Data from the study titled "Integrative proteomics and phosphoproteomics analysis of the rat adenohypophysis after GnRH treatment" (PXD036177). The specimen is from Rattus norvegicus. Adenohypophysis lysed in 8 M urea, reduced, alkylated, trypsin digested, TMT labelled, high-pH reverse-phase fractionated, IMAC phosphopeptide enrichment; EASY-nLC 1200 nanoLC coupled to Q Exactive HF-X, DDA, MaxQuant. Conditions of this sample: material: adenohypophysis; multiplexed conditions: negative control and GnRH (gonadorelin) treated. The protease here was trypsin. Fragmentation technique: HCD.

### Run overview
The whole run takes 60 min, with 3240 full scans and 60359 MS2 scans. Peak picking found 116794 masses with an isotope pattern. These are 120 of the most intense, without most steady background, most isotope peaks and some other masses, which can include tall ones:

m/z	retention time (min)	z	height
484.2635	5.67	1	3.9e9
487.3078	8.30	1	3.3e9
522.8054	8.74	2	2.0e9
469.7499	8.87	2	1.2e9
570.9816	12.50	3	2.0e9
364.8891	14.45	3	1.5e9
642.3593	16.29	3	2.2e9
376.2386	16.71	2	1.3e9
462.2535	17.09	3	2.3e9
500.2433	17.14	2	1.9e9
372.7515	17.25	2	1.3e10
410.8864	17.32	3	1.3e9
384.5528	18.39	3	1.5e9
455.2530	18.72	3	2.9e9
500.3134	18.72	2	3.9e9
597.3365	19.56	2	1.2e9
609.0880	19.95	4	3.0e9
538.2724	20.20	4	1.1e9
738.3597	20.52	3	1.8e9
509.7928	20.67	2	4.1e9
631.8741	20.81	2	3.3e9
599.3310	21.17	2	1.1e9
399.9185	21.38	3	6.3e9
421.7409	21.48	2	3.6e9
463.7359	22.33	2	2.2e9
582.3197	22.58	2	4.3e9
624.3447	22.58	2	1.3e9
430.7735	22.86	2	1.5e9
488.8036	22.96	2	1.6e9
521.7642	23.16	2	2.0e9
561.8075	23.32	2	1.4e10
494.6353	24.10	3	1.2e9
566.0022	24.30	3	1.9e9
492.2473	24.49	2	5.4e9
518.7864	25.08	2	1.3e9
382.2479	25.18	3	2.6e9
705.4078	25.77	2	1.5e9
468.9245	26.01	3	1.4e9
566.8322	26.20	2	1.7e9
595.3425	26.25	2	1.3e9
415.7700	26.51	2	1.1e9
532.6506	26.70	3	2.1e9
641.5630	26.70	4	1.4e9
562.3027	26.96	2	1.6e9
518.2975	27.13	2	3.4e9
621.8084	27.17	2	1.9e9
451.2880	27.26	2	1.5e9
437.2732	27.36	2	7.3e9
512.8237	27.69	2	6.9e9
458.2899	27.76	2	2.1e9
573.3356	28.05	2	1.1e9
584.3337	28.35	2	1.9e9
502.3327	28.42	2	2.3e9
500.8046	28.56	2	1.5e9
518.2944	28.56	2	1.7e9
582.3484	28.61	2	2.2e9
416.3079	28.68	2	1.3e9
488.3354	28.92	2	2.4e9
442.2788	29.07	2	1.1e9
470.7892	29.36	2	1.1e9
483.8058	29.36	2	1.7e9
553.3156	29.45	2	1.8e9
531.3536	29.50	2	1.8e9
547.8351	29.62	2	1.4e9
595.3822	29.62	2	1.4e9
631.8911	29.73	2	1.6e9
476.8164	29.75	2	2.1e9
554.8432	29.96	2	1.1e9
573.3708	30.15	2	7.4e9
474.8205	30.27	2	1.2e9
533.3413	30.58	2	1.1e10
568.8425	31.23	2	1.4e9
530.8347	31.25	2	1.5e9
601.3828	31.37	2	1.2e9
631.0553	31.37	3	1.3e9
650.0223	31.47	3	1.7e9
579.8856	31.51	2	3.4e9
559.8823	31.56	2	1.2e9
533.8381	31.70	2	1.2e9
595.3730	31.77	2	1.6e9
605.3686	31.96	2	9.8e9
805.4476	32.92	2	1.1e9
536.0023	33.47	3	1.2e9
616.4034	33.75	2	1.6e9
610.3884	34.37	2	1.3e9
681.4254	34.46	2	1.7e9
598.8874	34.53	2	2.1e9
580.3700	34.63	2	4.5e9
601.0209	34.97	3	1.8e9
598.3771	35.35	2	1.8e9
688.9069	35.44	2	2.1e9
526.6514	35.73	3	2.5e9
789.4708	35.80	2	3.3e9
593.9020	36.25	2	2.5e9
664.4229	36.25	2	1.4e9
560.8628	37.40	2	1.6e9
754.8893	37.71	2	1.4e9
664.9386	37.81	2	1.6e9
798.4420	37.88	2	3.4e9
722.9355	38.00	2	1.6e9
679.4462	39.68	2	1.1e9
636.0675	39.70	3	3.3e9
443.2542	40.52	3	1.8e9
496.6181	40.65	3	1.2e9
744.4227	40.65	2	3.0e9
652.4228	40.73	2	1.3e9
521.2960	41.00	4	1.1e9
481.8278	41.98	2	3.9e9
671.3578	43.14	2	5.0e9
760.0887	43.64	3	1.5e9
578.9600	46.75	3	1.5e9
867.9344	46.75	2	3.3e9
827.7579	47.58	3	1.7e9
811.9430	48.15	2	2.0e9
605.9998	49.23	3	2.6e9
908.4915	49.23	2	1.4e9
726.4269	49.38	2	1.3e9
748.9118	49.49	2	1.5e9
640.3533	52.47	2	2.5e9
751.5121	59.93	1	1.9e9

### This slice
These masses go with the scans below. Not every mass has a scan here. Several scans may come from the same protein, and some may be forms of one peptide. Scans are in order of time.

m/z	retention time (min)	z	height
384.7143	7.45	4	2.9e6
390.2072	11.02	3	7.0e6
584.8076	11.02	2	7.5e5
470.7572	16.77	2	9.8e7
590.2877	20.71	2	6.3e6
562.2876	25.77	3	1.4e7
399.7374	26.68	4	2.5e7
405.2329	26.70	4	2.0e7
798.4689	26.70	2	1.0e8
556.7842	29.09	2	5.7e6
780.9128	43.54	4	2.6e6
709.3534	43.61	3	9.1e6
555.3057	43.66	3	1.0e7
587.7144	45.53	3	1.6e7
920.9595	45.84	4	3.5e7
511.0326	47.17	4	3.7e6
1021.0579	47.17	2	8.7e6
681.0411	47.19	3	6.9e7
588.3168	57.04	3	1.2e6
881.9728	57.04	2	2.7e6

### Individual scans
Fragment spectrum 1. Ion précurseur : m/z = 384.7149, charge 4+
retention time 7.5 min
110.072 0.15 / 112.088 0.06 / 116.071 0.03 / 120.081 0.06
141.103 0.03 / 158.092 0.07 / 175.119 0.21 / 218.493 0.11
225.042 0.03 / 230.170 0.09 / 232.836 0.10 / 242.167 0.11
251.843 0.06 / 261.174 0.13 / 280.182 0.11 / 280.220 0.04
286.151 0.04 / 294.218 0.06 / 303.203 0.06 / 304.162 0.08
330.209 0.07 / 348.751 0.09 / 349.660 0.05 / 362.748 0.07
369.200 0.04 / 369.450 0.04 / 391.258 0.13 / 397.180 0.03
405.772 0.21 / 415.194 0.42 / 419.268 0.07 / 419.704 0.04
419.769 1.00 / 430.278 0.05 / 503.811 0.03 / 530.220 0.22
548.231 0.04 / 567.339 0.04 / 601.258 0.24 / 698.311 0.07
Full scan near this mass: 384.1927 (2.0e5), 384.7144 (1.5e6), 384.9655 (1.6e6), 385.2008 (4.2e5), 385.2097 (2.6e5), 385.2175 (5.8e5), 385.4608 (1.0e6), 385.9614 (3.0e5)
What each peak is: 175.119 y1 +R, 304.162 y2 +E, 415.194 y3 +E[-18.0106], 530.220 y4 +D, 601.258 y5 +A, 698.311 y6 +P, 349.660 y6²⁺, 294.218 b1²⁺ +[+229.1629]-K[+229.1629], 362.748 b2²⁺ +H, 242.167 b2³⁺, 391.258 b3²⁺ +G, 261.174 b3³⁺, 419.769 b4²⁺ +G, 280.182 b4³⁺, 503.811 b6²⁺ +PA, 158.092 y1-NH3, 286.151 y2-H2O, 397.180 y3-H2O, 110.072 immonium H, 112.088 immonium R-NH3, 230.170 intact tag
Ranked matches:
1. [+229.1629]-K[+229.1629]HGGPADE[-18.0106]ER (70%)
2. [+229.1629]-K[+229.1629]HGGPADEE[-18.0106]R (15%)
Too few site-determining ions to place the modification firmly.
From: Superoxide dismutase [Cu-Zn] (Sod1, P07632)

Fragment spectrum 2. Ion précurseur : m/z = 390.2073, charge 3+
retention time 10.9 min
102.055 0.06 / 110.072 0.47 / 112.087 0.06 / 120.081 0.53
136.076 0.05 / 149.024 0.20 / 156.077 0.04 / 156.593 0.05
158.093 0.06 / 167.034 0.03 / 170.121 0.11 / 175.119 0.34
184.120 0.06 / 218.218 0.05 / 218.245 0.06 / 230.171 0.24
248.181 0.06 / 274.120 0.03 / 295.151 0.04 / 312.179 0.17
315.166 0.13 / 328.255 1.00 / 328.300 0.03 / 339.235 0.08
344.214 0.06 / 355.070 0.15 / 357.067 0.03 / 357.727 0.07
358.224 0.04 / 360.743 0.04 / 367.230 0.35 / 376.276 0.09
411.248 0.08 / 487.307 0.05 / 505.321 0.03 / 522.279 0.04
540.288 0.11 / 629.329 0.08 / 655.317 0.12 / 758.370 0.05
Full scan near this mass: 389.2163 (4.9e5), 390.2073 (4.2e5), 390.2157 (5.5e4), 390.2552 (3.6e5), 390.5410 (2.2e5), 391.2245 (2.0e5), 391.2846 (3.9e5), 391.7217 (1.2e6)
What each peak is: 175.119 y1 +R, 312.179 y2 +H, 156.593 y2²⁺, 411.248 y3 +V, 540.288 y4 +E, 655.317 y5 +D, 367.230 b1 +[+229.1629]-H, 184.120 b1²⁺, 629.329 b3 +FD, 315.166 b3²⁺, 758.370 b4 +E, 158.093 y1-NH3, 295.151 y2-NH3, 522.279 y4-H2O, 339.235 a1, 102.055 immonium E, 110.072 immonium H, 112.087 immonium R-NH3, 120.081 immonium F, 230.171 intact tag
Ranked matches:
1. [+229.1629]-HFDEVHR (99%)
From: Zinc finger protein 800 (Zfp800, A0A0G2JY61)

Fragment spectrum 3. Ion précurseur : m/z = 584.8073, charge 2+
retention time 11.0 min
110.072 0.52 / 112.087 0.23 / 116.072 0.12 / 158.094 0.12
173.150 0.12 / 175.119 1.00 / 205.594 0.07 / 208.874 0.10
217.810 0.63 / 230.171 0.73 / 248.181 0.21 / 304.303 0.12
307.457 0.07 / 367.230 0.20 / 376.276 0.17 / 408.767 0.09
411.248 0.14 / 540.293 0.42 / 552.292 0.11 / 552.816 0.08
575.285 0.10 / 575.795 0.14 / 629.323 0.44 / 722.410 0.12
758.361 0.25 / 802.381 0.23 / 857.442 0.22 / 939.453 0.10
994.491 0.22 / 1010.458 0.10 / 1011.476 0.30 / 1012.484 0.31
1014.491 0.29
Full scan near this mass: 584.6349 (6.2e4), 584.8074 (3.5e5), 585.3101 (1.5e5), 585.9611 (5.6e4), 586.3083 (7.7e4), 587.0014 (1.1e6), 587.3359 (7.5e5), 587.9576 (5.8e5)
Same neutral mass as scan 2, in a different charge state and at about the same time. Recurring here: that scan's b1, b3, b4, y1, y3 and y4.
What each peak is: 175.119 y1 +R, 411.248 y3 +VH, 540.293 y4 +E, 802.381 y6 +FD, 367.230 b1 +[+229.1629]-H, 629.323 b3 +FD, 758.361 b4 +E, 857.442 b5 +V, 994.491 b6 +H, 158.094 y1-NH3, 575.795 prec-H2O²⁺, 110.072 immonium H, 112.087 immonium R-NH3, 230.171 intact tag
Ranked matches:
1. [+229.1629]-HFDEVHR (95%)
From: Zinc finger protein 800 (Zfp800, A0A0G2JY61)

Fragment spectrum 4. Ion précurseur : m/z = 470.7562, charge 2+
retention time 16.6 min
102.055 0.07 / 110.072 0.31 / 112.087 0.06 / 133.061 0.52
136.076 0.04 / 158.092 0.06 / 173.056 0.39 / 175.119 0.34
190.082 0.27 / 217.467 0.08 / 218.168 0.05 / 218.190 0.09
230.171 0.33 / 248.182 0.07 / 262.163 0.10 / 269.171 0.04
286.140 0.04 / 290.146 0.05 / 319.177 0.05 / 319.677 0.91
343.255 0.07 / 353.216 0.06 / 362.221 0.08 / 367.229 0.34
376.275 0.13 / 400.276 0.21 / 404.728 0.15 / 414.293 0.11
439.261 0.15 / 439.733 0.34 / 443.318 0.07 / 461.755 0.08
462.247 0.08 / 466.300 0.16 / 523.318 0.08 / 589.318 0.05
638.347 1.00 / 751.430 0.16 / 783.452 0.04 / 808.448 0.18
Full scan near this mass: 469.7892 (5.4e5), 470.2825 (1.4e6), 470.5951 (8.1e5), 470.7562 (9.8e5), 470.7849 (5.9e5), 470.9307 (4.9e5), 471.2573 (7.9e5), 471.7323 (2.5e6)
What each peak is: 133.061 y1 +N, 190.082 y2 +G, 367.229 b1 +[+229.1629]-H, 466.300 b2 +V, 523.318 b3 +G, 638.347 b4 +D, 319.677 b4²⁺, 751.430 b5 +L, 808.448 b6 +G, 404.728 b6²⁺, 173.056 y2-NH3, 286.140 y3-NH3, 461.755 prec-H2O²⁺, 462.247 prec-NH3²⁺, 110.072 immonium H, 230.171 intact tag
Ranked matches:
1. [+229.1629]-HVGDLGN (99%)
From: Superoxide dismutase [Cu-Zn] (Sod1, P07632)

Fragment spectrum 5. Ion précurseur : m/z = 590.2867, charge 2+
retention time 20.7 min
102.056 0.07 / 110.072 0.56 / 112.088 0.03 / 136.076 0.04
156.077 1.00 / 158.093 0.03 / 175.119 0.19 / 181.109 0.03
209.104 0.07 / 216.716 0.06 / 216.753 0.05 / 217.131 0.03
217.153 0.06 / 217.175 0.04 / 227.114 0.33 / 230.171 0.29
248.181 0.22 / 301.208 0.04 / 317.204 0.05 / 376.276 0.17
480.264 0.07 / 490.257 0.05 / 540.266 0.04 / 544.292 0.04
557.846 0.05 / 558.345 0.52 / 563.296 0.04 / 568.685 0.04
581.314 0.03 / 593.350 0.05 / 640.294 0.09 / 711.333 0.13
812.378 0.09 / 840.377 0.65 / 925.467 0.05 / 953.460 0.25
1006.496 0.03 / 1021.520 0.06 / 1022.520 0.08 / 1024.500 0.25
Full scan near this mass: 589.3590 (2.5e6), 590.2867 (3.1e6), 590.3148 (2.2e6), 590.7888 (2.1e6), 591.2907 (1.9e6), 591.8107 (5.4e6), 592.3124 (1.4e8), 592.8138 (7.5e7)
What each peak is: 156.077 y1 +H, 227.114 y2 +A, 317.204 b1 +[+229.1629]-S, 480.264 b2 +Y, 640.294 b3 +C[+57.0215], 711.333 b4 +A, 840.377 b5 +E, 953.460 b6 +I, 1024.500 b7 +A, 209.104 y2-H2O, 1006.496 b7-H2O, 812.378 a5, 925.467 a6, 102.056 immonium E, 110.072 immonium H, 136.076 immonium Y, 230.171 intact tag
Ranked matches:
1. [+229.1629]-SYC[+57.0215]AEIAH (99%)
From: Large ribosomal subunit protein eL32 (Rpl32, P62912)

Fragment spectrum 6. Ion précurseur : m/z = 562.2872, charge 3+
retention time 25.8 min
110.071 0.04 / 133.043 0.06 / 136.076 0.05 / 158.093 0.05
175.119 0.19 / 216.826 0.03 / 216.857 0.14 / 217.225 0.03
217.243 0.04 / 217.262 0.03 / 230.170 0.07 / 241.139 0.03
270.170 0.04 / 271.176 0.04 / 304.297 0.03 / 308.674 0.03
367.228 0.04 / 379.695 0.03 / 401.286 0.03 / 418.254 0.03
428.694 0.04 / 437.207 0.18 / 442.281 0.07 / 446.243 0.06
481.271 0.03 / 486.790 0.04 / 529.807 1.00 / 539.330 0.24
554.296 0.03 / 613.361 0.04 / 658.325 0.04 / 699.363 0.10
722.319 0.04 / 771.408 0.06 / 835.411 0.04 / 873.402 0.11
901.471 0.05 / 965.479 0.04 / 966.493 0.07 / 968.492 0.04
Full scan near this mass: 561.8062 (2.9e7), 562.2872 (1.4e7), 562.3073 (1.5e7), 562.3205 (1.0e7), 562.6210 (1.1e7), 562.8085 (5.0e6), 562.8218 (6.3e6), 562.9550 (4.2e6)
What each peak is: 175.119 y1 +R, 442.281 y4 +PIG, 539.330 y5 +P, 270.170 y5²⁺, 699.363 y6 +C[+57.0215], 367.228 b1 +[+229.1629]-H, 481.271 b2 +N, 241.139 b2²⁺, 379.695 b4²⁺ +YN, 873.402 b5 +D, 437.207 b5²⁺, 158.093 y1-NH3, 428.694 b5-NH3²⁺, 968.492 b6-H2O, 110.071 immonium H, 133.043 immonium C(cam), 136.076 immonium Y, 230.170 intact tag
Ranked matches:
1. [+229.1629]-HNYNDLC[+57.0215]PPIGR (99%)
From: Neuroendocrine secretory protein 55 (Gnas, Q792G6)

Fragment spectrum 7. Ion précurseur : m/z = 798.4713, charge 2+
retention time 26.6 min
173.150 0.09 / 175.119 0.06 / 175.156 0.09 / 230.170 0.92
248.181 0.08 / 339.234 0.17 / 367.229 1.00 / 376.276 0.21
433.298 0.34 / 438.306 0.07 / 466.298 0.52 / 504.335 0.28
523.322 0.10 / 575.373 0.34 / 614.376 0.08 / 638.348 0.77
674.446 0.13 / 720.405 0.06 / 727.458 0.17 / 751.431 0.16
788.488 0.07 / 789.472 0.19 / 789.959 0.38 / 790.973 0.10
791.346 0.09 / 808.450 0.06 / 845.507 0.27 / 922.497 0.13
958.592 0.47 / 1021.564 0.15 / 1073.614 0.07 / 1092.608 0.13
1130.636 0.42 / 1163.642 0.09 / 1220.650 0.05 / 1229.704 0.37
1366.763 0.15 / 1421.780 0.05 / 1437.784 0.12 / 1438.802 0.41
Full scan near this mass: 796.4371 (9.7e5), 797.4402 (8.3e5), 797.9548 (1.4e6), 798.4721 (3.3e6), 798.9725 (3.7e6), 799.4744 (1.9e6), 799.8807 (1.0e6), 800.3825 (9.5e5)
Compared with scan 4, this peptide measures about 655.43 Da heavier. Shared peaks include scan 4's b1, b2, b3, b4, b5 and b6. Moved by the same mass: scan 4's y1 to 788.488 (y6 here), y2 to 845.507 (y7 here).
What each peak is: 376.276 y1 +K[+229.1629], 433.298 y2 +G, 504.335 y3 +A, 575.373 y4 +A, 674.446 y5 +V, 788.488 y6 +N, 845.507 y7 +G, 958.592 y8 +L, 1073.614 y9 +D, 1130.636 y10 +G, 1229.704 y11 +V, 367.229 b1 +[+229.1629]-H, 466.298 b2 +V, 523.322 b3 +G, 638.348 b4 +D, 751.431 b5 +L, 808.450 b6 +G, 922.497 b7 +N, 1021.564 b8 +V, 1092.608 b9 +A, 1163.642 b10 +A, 1220.650 b11 +G, 339.234 a1, 438.306 a2, 789.472 prec-H2O²⁺, 789.959 prec-NH3²⁺, 230.170 intact tag
Ranked matches:
1. [+229.1629]-HVGDLGNVAAGK[+229.1629] (99%)
From: Superoxide dismutase [Cu-Zn] (Sod1, P07632)

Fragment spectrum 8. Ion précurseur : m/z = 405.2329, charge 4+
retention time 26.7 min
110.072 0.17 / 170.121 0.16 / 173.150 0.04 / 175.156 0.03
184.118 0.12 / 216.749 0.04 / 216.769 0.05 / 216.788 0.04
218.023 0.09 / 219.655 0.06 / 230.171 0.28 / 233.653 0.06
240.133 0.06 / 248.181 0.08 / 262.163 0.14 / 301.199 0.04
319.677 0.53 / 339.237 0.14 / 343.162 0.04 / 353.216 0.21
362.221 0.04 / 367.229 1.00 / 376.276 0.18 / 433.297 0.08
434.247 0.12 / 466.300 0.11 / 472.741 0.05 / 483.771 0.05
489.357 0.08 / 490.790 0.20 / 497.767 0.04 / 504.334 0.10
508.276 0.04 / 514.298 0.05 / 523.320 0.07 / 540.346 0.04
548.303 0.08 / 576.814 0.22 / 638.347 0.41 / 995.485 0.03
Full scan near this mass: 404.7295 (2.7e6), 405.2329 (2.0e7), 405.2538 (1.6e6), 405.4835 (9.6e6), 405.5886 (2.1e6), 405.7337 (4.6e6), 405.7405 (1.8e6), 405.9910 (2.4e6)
What each peak is: no ion series assigned
Ranked matches: unassigned

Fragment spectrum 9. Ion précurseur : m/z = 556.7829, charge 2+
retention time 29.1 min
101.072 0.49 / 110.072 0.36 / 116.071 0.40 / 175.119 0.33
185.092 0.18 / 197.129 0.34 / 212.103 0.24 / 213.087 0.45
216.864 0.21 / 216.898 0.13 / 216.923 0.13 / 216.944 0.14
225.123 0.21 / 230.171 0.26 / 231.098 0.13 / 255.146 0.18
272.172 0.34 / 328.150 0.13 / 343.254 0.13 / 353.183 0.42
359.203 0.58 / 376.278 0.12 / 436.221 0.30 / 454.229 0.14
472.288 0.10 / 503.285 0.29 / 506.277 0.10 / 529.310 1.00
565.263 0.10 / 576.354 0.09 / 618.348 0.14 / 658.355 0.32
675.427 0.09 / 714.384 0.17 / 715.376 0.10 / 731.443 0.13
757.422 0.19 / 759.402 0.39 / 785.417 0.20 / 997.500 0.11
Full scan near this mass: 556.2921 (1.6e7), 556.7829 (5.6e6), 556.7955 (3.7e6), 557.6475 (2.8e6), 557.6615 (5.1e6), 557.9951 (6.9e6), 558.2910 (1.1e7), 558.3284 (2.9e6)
What each peak is: 116.071 y1 +P, 231.098 y2 +D, 328.150 y3 +P, 343.254 b1 +[+229.1629]-I, 503.285 b2 +C[+57.0215], 714.384 b4 +PN, 785.417 b5 +A, 997.500 b7 +PD, 213.087 y2-H2O, 757.422 a5, 230.171 intact tag
Ranked matches:
1. [+229.1629]-IC[+57.0215]PNAPDP (90%)
From: BAF chromatin remodeling complex subunit BCL7C (Bcl7c, D3ZUL4)

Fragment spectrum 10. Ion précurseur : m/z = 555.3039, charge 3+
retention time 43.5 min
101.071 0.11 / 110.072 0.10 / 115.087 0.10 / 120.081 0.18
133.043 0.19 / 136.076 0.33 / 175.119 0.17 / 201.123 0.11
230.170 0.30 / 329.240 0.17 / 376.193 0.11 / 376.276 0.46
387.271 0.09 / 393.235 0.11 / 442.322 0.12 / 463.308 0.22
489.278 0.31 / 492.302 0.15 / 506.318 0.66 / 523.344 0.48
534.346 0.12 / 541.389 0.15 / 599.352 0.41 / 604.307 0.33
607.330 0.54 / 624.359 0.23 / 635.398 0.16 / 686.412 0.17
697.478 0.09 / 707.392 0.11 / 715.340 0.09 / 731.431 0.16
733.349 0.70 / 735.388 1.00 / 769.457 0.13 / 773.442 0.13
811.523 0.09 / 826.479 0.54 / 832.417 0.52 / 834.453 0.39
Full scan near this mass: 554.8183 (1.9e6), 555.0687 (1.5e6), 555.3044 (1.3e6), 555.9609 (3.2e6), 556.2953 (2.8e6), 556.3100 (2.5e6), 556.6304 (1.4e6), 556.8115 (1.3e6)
What each peak is: 376.276 y1 +K[+229.1629], 523.344 y2 +F, 686.412 y3 +Y, 773.442 y4 +S, 393.235 b1 +[+229.1629]-Y, 506.318 b2 +L, 731.431 b4 +PQ, 101.071 immonium Q, 120.081 immonium F, 133.043 immonium C(cam), 136.076 immonium Y, 230.170 intact tag
Ranked matches:
1. [+229.1629]-YLPQC[+57.0215]SYFK[+229.1629] (99%)
From: G1/S-specific cyclin-D2 (Ccnd2, Q04827)
Likely interfering peptide: [+229.1629]-VIVVGNPANTNC[+57.0215]LTASK[+229.1629], charge 4, m/z 554.82; its peaks: 442.322 b2, 463.308 y2, 534.346 y3, 541.389 b3, 635.398 y4, 697.478 b5, 811.523 b6

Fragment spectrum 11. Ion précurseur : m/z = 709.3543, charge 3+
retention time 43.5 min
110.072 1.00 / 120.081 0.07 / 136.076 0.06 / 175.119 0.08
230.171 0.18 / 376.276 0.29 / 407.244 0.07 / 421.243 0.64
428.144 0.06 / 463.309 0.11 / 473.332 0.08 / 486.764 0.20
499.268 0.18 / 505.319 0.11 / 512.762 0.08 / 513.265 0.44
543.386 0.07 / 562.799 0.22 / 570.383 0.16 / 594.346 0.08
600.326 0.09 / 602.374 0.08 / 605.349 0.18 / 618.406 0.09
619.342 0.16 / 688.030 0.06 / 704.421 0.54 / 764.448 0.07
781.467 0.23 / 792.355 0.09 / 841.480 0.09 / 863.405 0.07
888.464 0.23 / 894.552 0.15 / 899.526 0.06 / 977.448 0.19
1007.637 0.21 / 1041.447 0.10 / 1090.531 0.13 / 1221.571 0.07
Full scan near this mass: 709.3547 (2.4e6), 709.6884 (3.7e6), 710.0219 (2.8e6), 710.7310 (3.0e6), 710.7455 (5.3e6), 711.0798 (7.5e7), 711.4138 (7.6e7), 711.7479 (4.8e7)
What each peak is: 175.119 y1 +R, 1041.447 y9, 605.349 b3 +[+229.1629]-VEF, 704.421 b4 +V, 841.480 b5 +H, 421.243 b5²⁺, 486.764 b6²⁺ +M, 600.326 b8²⁺ +LN, 863.405 y8-CH4SO, 977.448 y9-CH4SO, 1090.531 y10-CH4SO, 1221.571 y11-CH4SO, 110.072 immonium H, 120.081 immonium F, 230.171 intact tag
Ranked matches:
1. [+229.1629]-VEFVHMLNATM[+15.9949]C[+57.0215]ATTR (90%)
From: Serine--tRNA ligase, cytoplasmic (Sars1, Q6P799)

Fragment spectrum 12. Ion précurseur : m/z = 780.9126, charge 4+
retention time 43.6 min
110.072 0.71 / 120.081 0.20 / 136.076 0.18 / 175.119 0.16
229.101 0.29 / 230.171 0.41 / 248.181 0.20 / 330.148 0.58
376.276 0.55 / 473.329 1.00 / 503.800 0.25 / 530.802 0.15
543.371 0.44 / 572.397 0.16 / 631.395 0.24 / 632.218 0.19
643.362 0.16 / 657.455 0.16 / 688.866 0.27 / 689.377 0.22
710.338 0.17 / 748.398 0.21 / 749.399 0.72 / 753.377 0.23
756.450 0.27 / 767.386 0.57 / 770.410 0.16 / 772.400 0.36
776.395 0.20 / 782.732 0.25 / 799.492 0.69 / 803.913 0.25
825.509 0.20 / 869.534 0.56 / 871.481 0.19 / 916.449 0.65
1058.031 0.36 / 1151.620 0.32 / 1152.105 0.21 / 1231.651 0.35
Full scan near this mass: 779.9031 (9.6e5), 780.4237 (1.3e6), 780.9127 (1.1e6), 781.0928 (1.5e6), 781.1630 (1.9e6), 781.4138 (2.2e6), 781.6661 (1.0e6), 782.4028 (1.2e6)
What each peak is: 175.119 y1 +R, 530.802 y7²⁺, 916.449 y14²⁺, 1058.031 y17²⁺ +PSV, 643.362 b4, 756.450 b5 +L, 869.534 b6 +L, 503.800 b7²⁺ +H, 110.072 immonium H, 230.171 intact tag
Ranked matches:
1. [+229.1629]-EIGNLLHPSVPISN[+0.9840]DEDADNK[+229.1629]VER (80%)
From: Serine--tRNA ligase, cytoplasmic (Sars1, Q6P799), if the peptide is right

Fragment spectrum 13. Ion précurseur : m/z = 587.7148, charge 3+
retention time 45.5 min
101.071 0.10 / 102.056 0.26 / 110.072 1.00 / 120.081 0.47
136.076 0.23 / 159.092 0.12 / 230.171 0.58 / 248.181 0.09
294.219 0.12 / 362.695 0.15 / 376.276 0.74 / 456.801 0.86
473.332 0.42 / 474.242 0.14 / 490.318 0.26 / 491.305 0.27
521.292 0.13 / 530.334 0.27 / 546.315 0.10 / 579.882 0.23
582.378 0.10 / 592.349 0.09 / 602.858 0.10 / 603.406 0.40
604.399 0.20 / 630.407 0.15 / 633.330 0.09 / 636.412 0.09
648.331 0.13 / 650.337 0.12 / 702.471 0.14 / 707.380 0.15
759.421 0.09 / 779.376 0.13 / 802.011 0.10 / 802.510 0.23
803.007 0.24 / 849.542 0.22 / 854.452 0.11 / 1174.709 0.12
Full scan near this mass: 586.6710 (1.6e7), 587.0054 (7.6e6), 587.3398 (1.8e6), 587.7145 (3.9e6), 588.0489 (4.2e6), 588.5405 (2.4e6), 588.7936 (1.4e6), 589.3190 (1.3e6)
What each peak is: 376.276 y1 +K[+229.1629], 490.318 y2 +N, 603.406 y3 +L, 702.471 y4 +V, 849.542 y5 +F, 1174.709 y8 +PID, 294.219 b1²⁺ +[+229.1629]-K[+229.1629], 456.801 b4²⁺ +PID, 530.334 b5²⁺ +F, 636.412 b7²⁺ +VL, 120.081 immonium F, 230.171 intact tag
Ranked matches:
1. [+229.1629]-K[+229.1629]PIDFVLNK[+229.1629] (99%)
From: Zinc finger protein 800 (Zfp800, A0A0G2JY61)

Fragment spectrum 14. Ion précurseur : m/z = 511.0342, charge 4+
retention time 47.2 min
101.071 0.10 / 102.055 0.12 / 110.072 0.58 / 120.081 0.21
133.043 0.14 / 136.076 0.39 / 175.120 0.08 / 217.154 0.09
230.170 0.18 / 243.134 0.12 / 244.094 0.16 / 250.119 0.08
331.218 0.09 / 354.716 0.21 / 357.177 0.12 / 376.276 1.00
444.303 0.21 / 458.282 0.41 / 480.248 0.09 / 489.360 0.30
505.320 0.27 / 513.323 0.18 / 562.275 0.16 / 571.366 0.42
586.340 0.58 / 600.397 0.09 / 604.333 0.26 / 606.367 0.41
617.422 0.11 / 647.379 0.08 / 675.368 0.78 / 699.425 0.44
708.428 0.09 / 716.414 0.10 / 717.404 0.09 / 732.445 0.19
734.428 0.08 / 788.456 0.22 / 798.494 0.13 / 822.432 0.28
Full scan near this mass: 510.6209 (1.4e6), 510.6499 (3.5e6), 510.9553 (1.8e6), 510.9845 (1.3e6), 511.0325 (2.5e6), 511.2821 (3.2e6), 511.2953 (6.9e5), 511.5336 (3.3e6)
What each peak is: 376.276 y1 +K[+229.1629], 505.320 y2 +E, 606.367 y3 +T, 734.428 y4 +Q, 331.218 b1 +[+229.1629]-T, 444.303 b2 +I, 604.333 b3 +C[+57.0215], 675.368 b4 +A, 788.456 b5 +I, 716.414 y4-H2O, 717.404 y4-NH3, 562.275 y7-NH3²⁺, 647.379 a4, 243.134 int. LE, 244.094 int. EN, 357.177 int. LEN, 101.071 immonium Q, 102.055 immonium E, 133.043 immonium C(cam), 136.076 immonium Y, 230.170 intact tag
Ranked matches:
1. [+229.1629]-TIC[+57.0215]AILENYQTEK[+229.1629] (99%)
From: Serine--tRNA ligase, cytoplasmic (Sars1, Q6P799)

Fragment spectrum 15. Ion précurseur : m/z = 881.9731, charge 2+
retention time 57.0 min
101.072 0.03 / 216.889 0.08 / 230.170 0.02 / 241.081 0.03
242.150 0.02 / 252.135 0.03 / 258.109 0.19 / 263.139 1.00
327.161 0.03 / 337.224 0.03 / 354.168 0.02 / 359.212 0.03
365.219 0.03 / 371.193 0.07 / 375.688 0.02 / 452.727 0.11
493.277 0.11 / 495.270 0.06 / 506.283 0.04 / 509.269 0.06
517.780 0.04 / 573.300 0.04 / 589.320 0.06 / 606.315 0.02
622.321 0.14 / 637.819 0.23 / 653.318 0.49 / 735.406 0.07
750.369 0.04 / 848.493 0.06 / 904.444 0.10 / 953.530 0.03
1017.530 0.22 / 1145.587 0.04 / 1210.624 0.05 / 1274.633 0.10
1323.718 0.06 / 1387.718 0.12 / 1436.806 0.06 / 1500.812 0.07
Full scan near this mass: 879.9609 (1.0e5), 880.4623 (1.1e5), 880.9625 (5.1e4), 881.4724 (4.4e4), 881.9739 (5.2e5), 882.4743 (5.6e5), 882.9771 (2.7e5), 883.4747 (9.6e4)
What each peak is: 263.139 y2 +PF, 359.212 b1 +[+229.1629]-E, 506.283 b2 +F, 653.318 b3 +M[+15.9949], 750.369 b4 +P, 904.444 b6 +PG, 1017.530 b7 +L, 1145.587 b8 +Q, 1274.633 b9 +E, 1387.718 b10 +L, 1500.812 b11 +I, 589.320 b3-CH4SO, 953.530 b7-CH4SO, 1323.718 b10-CH4SO, 1436.806 b11-CH4SO, 242.150 int. LQ, 252.135 int. PPG, 258.109 int. QE, 365.219 int. PPGL, 371.193 int. LQE, 493.277 int. PPGLQ, 622.321 int. PPGLQE, 101.072 immonium Q, 230.170 intact tag
Ranked matches:
1. [+229.1629]-EFM[+15.9949]PPGLQELIPF (99%)
From: Serine--tRNA ligase, cytoplasmic (Sars1, Q6P799)

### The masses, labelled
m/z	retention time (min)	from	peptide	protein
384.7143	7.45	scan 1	[+229.1629]-K[+229.1629]HGGPADE[-18.0106]ER (site uncertain)	Sod1
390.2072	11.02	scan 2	[+229.1629]-HFDEVHR	Zfp800
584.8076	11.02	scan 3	[+229.1629]-HFDEVHR	Zfp800
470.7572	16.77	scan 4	[+229.1629]-HVGDLGN	Sod1
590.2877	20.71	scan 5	[+229.1629]-SYC[+57.0215]AEIAH	Rpl32
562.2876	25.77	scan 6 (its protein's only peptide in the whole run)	[+229.1629]-HNYNDLC[+57.0215]PPIGR	Gnas (rests on one peptide)
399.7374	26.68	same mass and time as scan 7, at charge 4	[+229.1629]-HVGDLGNVAAGK[+229.1629]	Sod1
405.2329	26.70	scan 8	unlabelled	-
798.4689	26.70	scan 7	[+229.1629]-HVGDLGNVAAGK[+229.1629]	Sod1
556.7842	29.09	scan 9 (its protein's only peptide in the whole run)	[+229.1629]-IC[+57.0215]PNAPDP	Bcl7c (rests on one peptide)
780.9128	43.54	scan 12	[+229.1629]-EIGNLLHPSVPISN[+0.9840]DEDADNK[+229.1629]VER (uncertain)	Sars1, if the peptide is right
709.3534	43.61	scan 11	[+229.1629]-VEFVHMLNATM[+15.9949]C[+57.0215]ATTR	Sars1
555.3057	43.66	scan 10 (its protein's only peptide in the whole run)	[+229.1629]-YLPQC[+57.0215]SYFK[+229.1629]	Ccnd2 (rests on one peptide)
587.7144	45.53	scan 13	[+229.1629]-K[+229.1629]PIDFVLNK[+229.1629]	Zfp800
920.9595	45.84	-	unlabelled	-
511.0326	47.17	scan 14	[+229.1629]-TIC[+57.0215]AILENYQTEK[+229.1629]	Sars1
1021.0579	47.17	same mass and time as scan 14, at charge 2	[+229.1629]-TIC[+57.0215]AILENYQTEK[+229.1629]	Sars1
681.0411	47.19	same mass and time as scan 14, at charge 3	[+229.1629]-TIC[+57.0215]AILENYQTEK[+229.1629]	Sars1
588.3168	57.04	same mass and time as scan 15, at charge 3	[+229.1629]-EFM[+15.9949]PPGLQELIPF	Sars1
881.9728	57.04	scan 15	[+229.1629]-EFM[+15.9949]PPGLQELIPF	Sars1

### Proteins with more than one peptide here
- Scans 1, 4 and 7: 3 peptides of Superoxide dismutase [Cu-Zn] (Sod1, P07632). These scans cover residues 71-92 of its 154 residues.
- Scans 2, 3 and 13: 2 peptides of Zinc finger protein 800 (Zfp800, A0A0G2JY61). These scans cover residues 306-312 and 563-571 of its 717 residues.
- Scans 11, 14 and 15: 3 peptides of Serine--tRNA ligase, cytoplasmic (Sars1, Q6P799). These scans cover residues 420-448 and 458-470 of its 512 residues. Scan 12 may belong here too.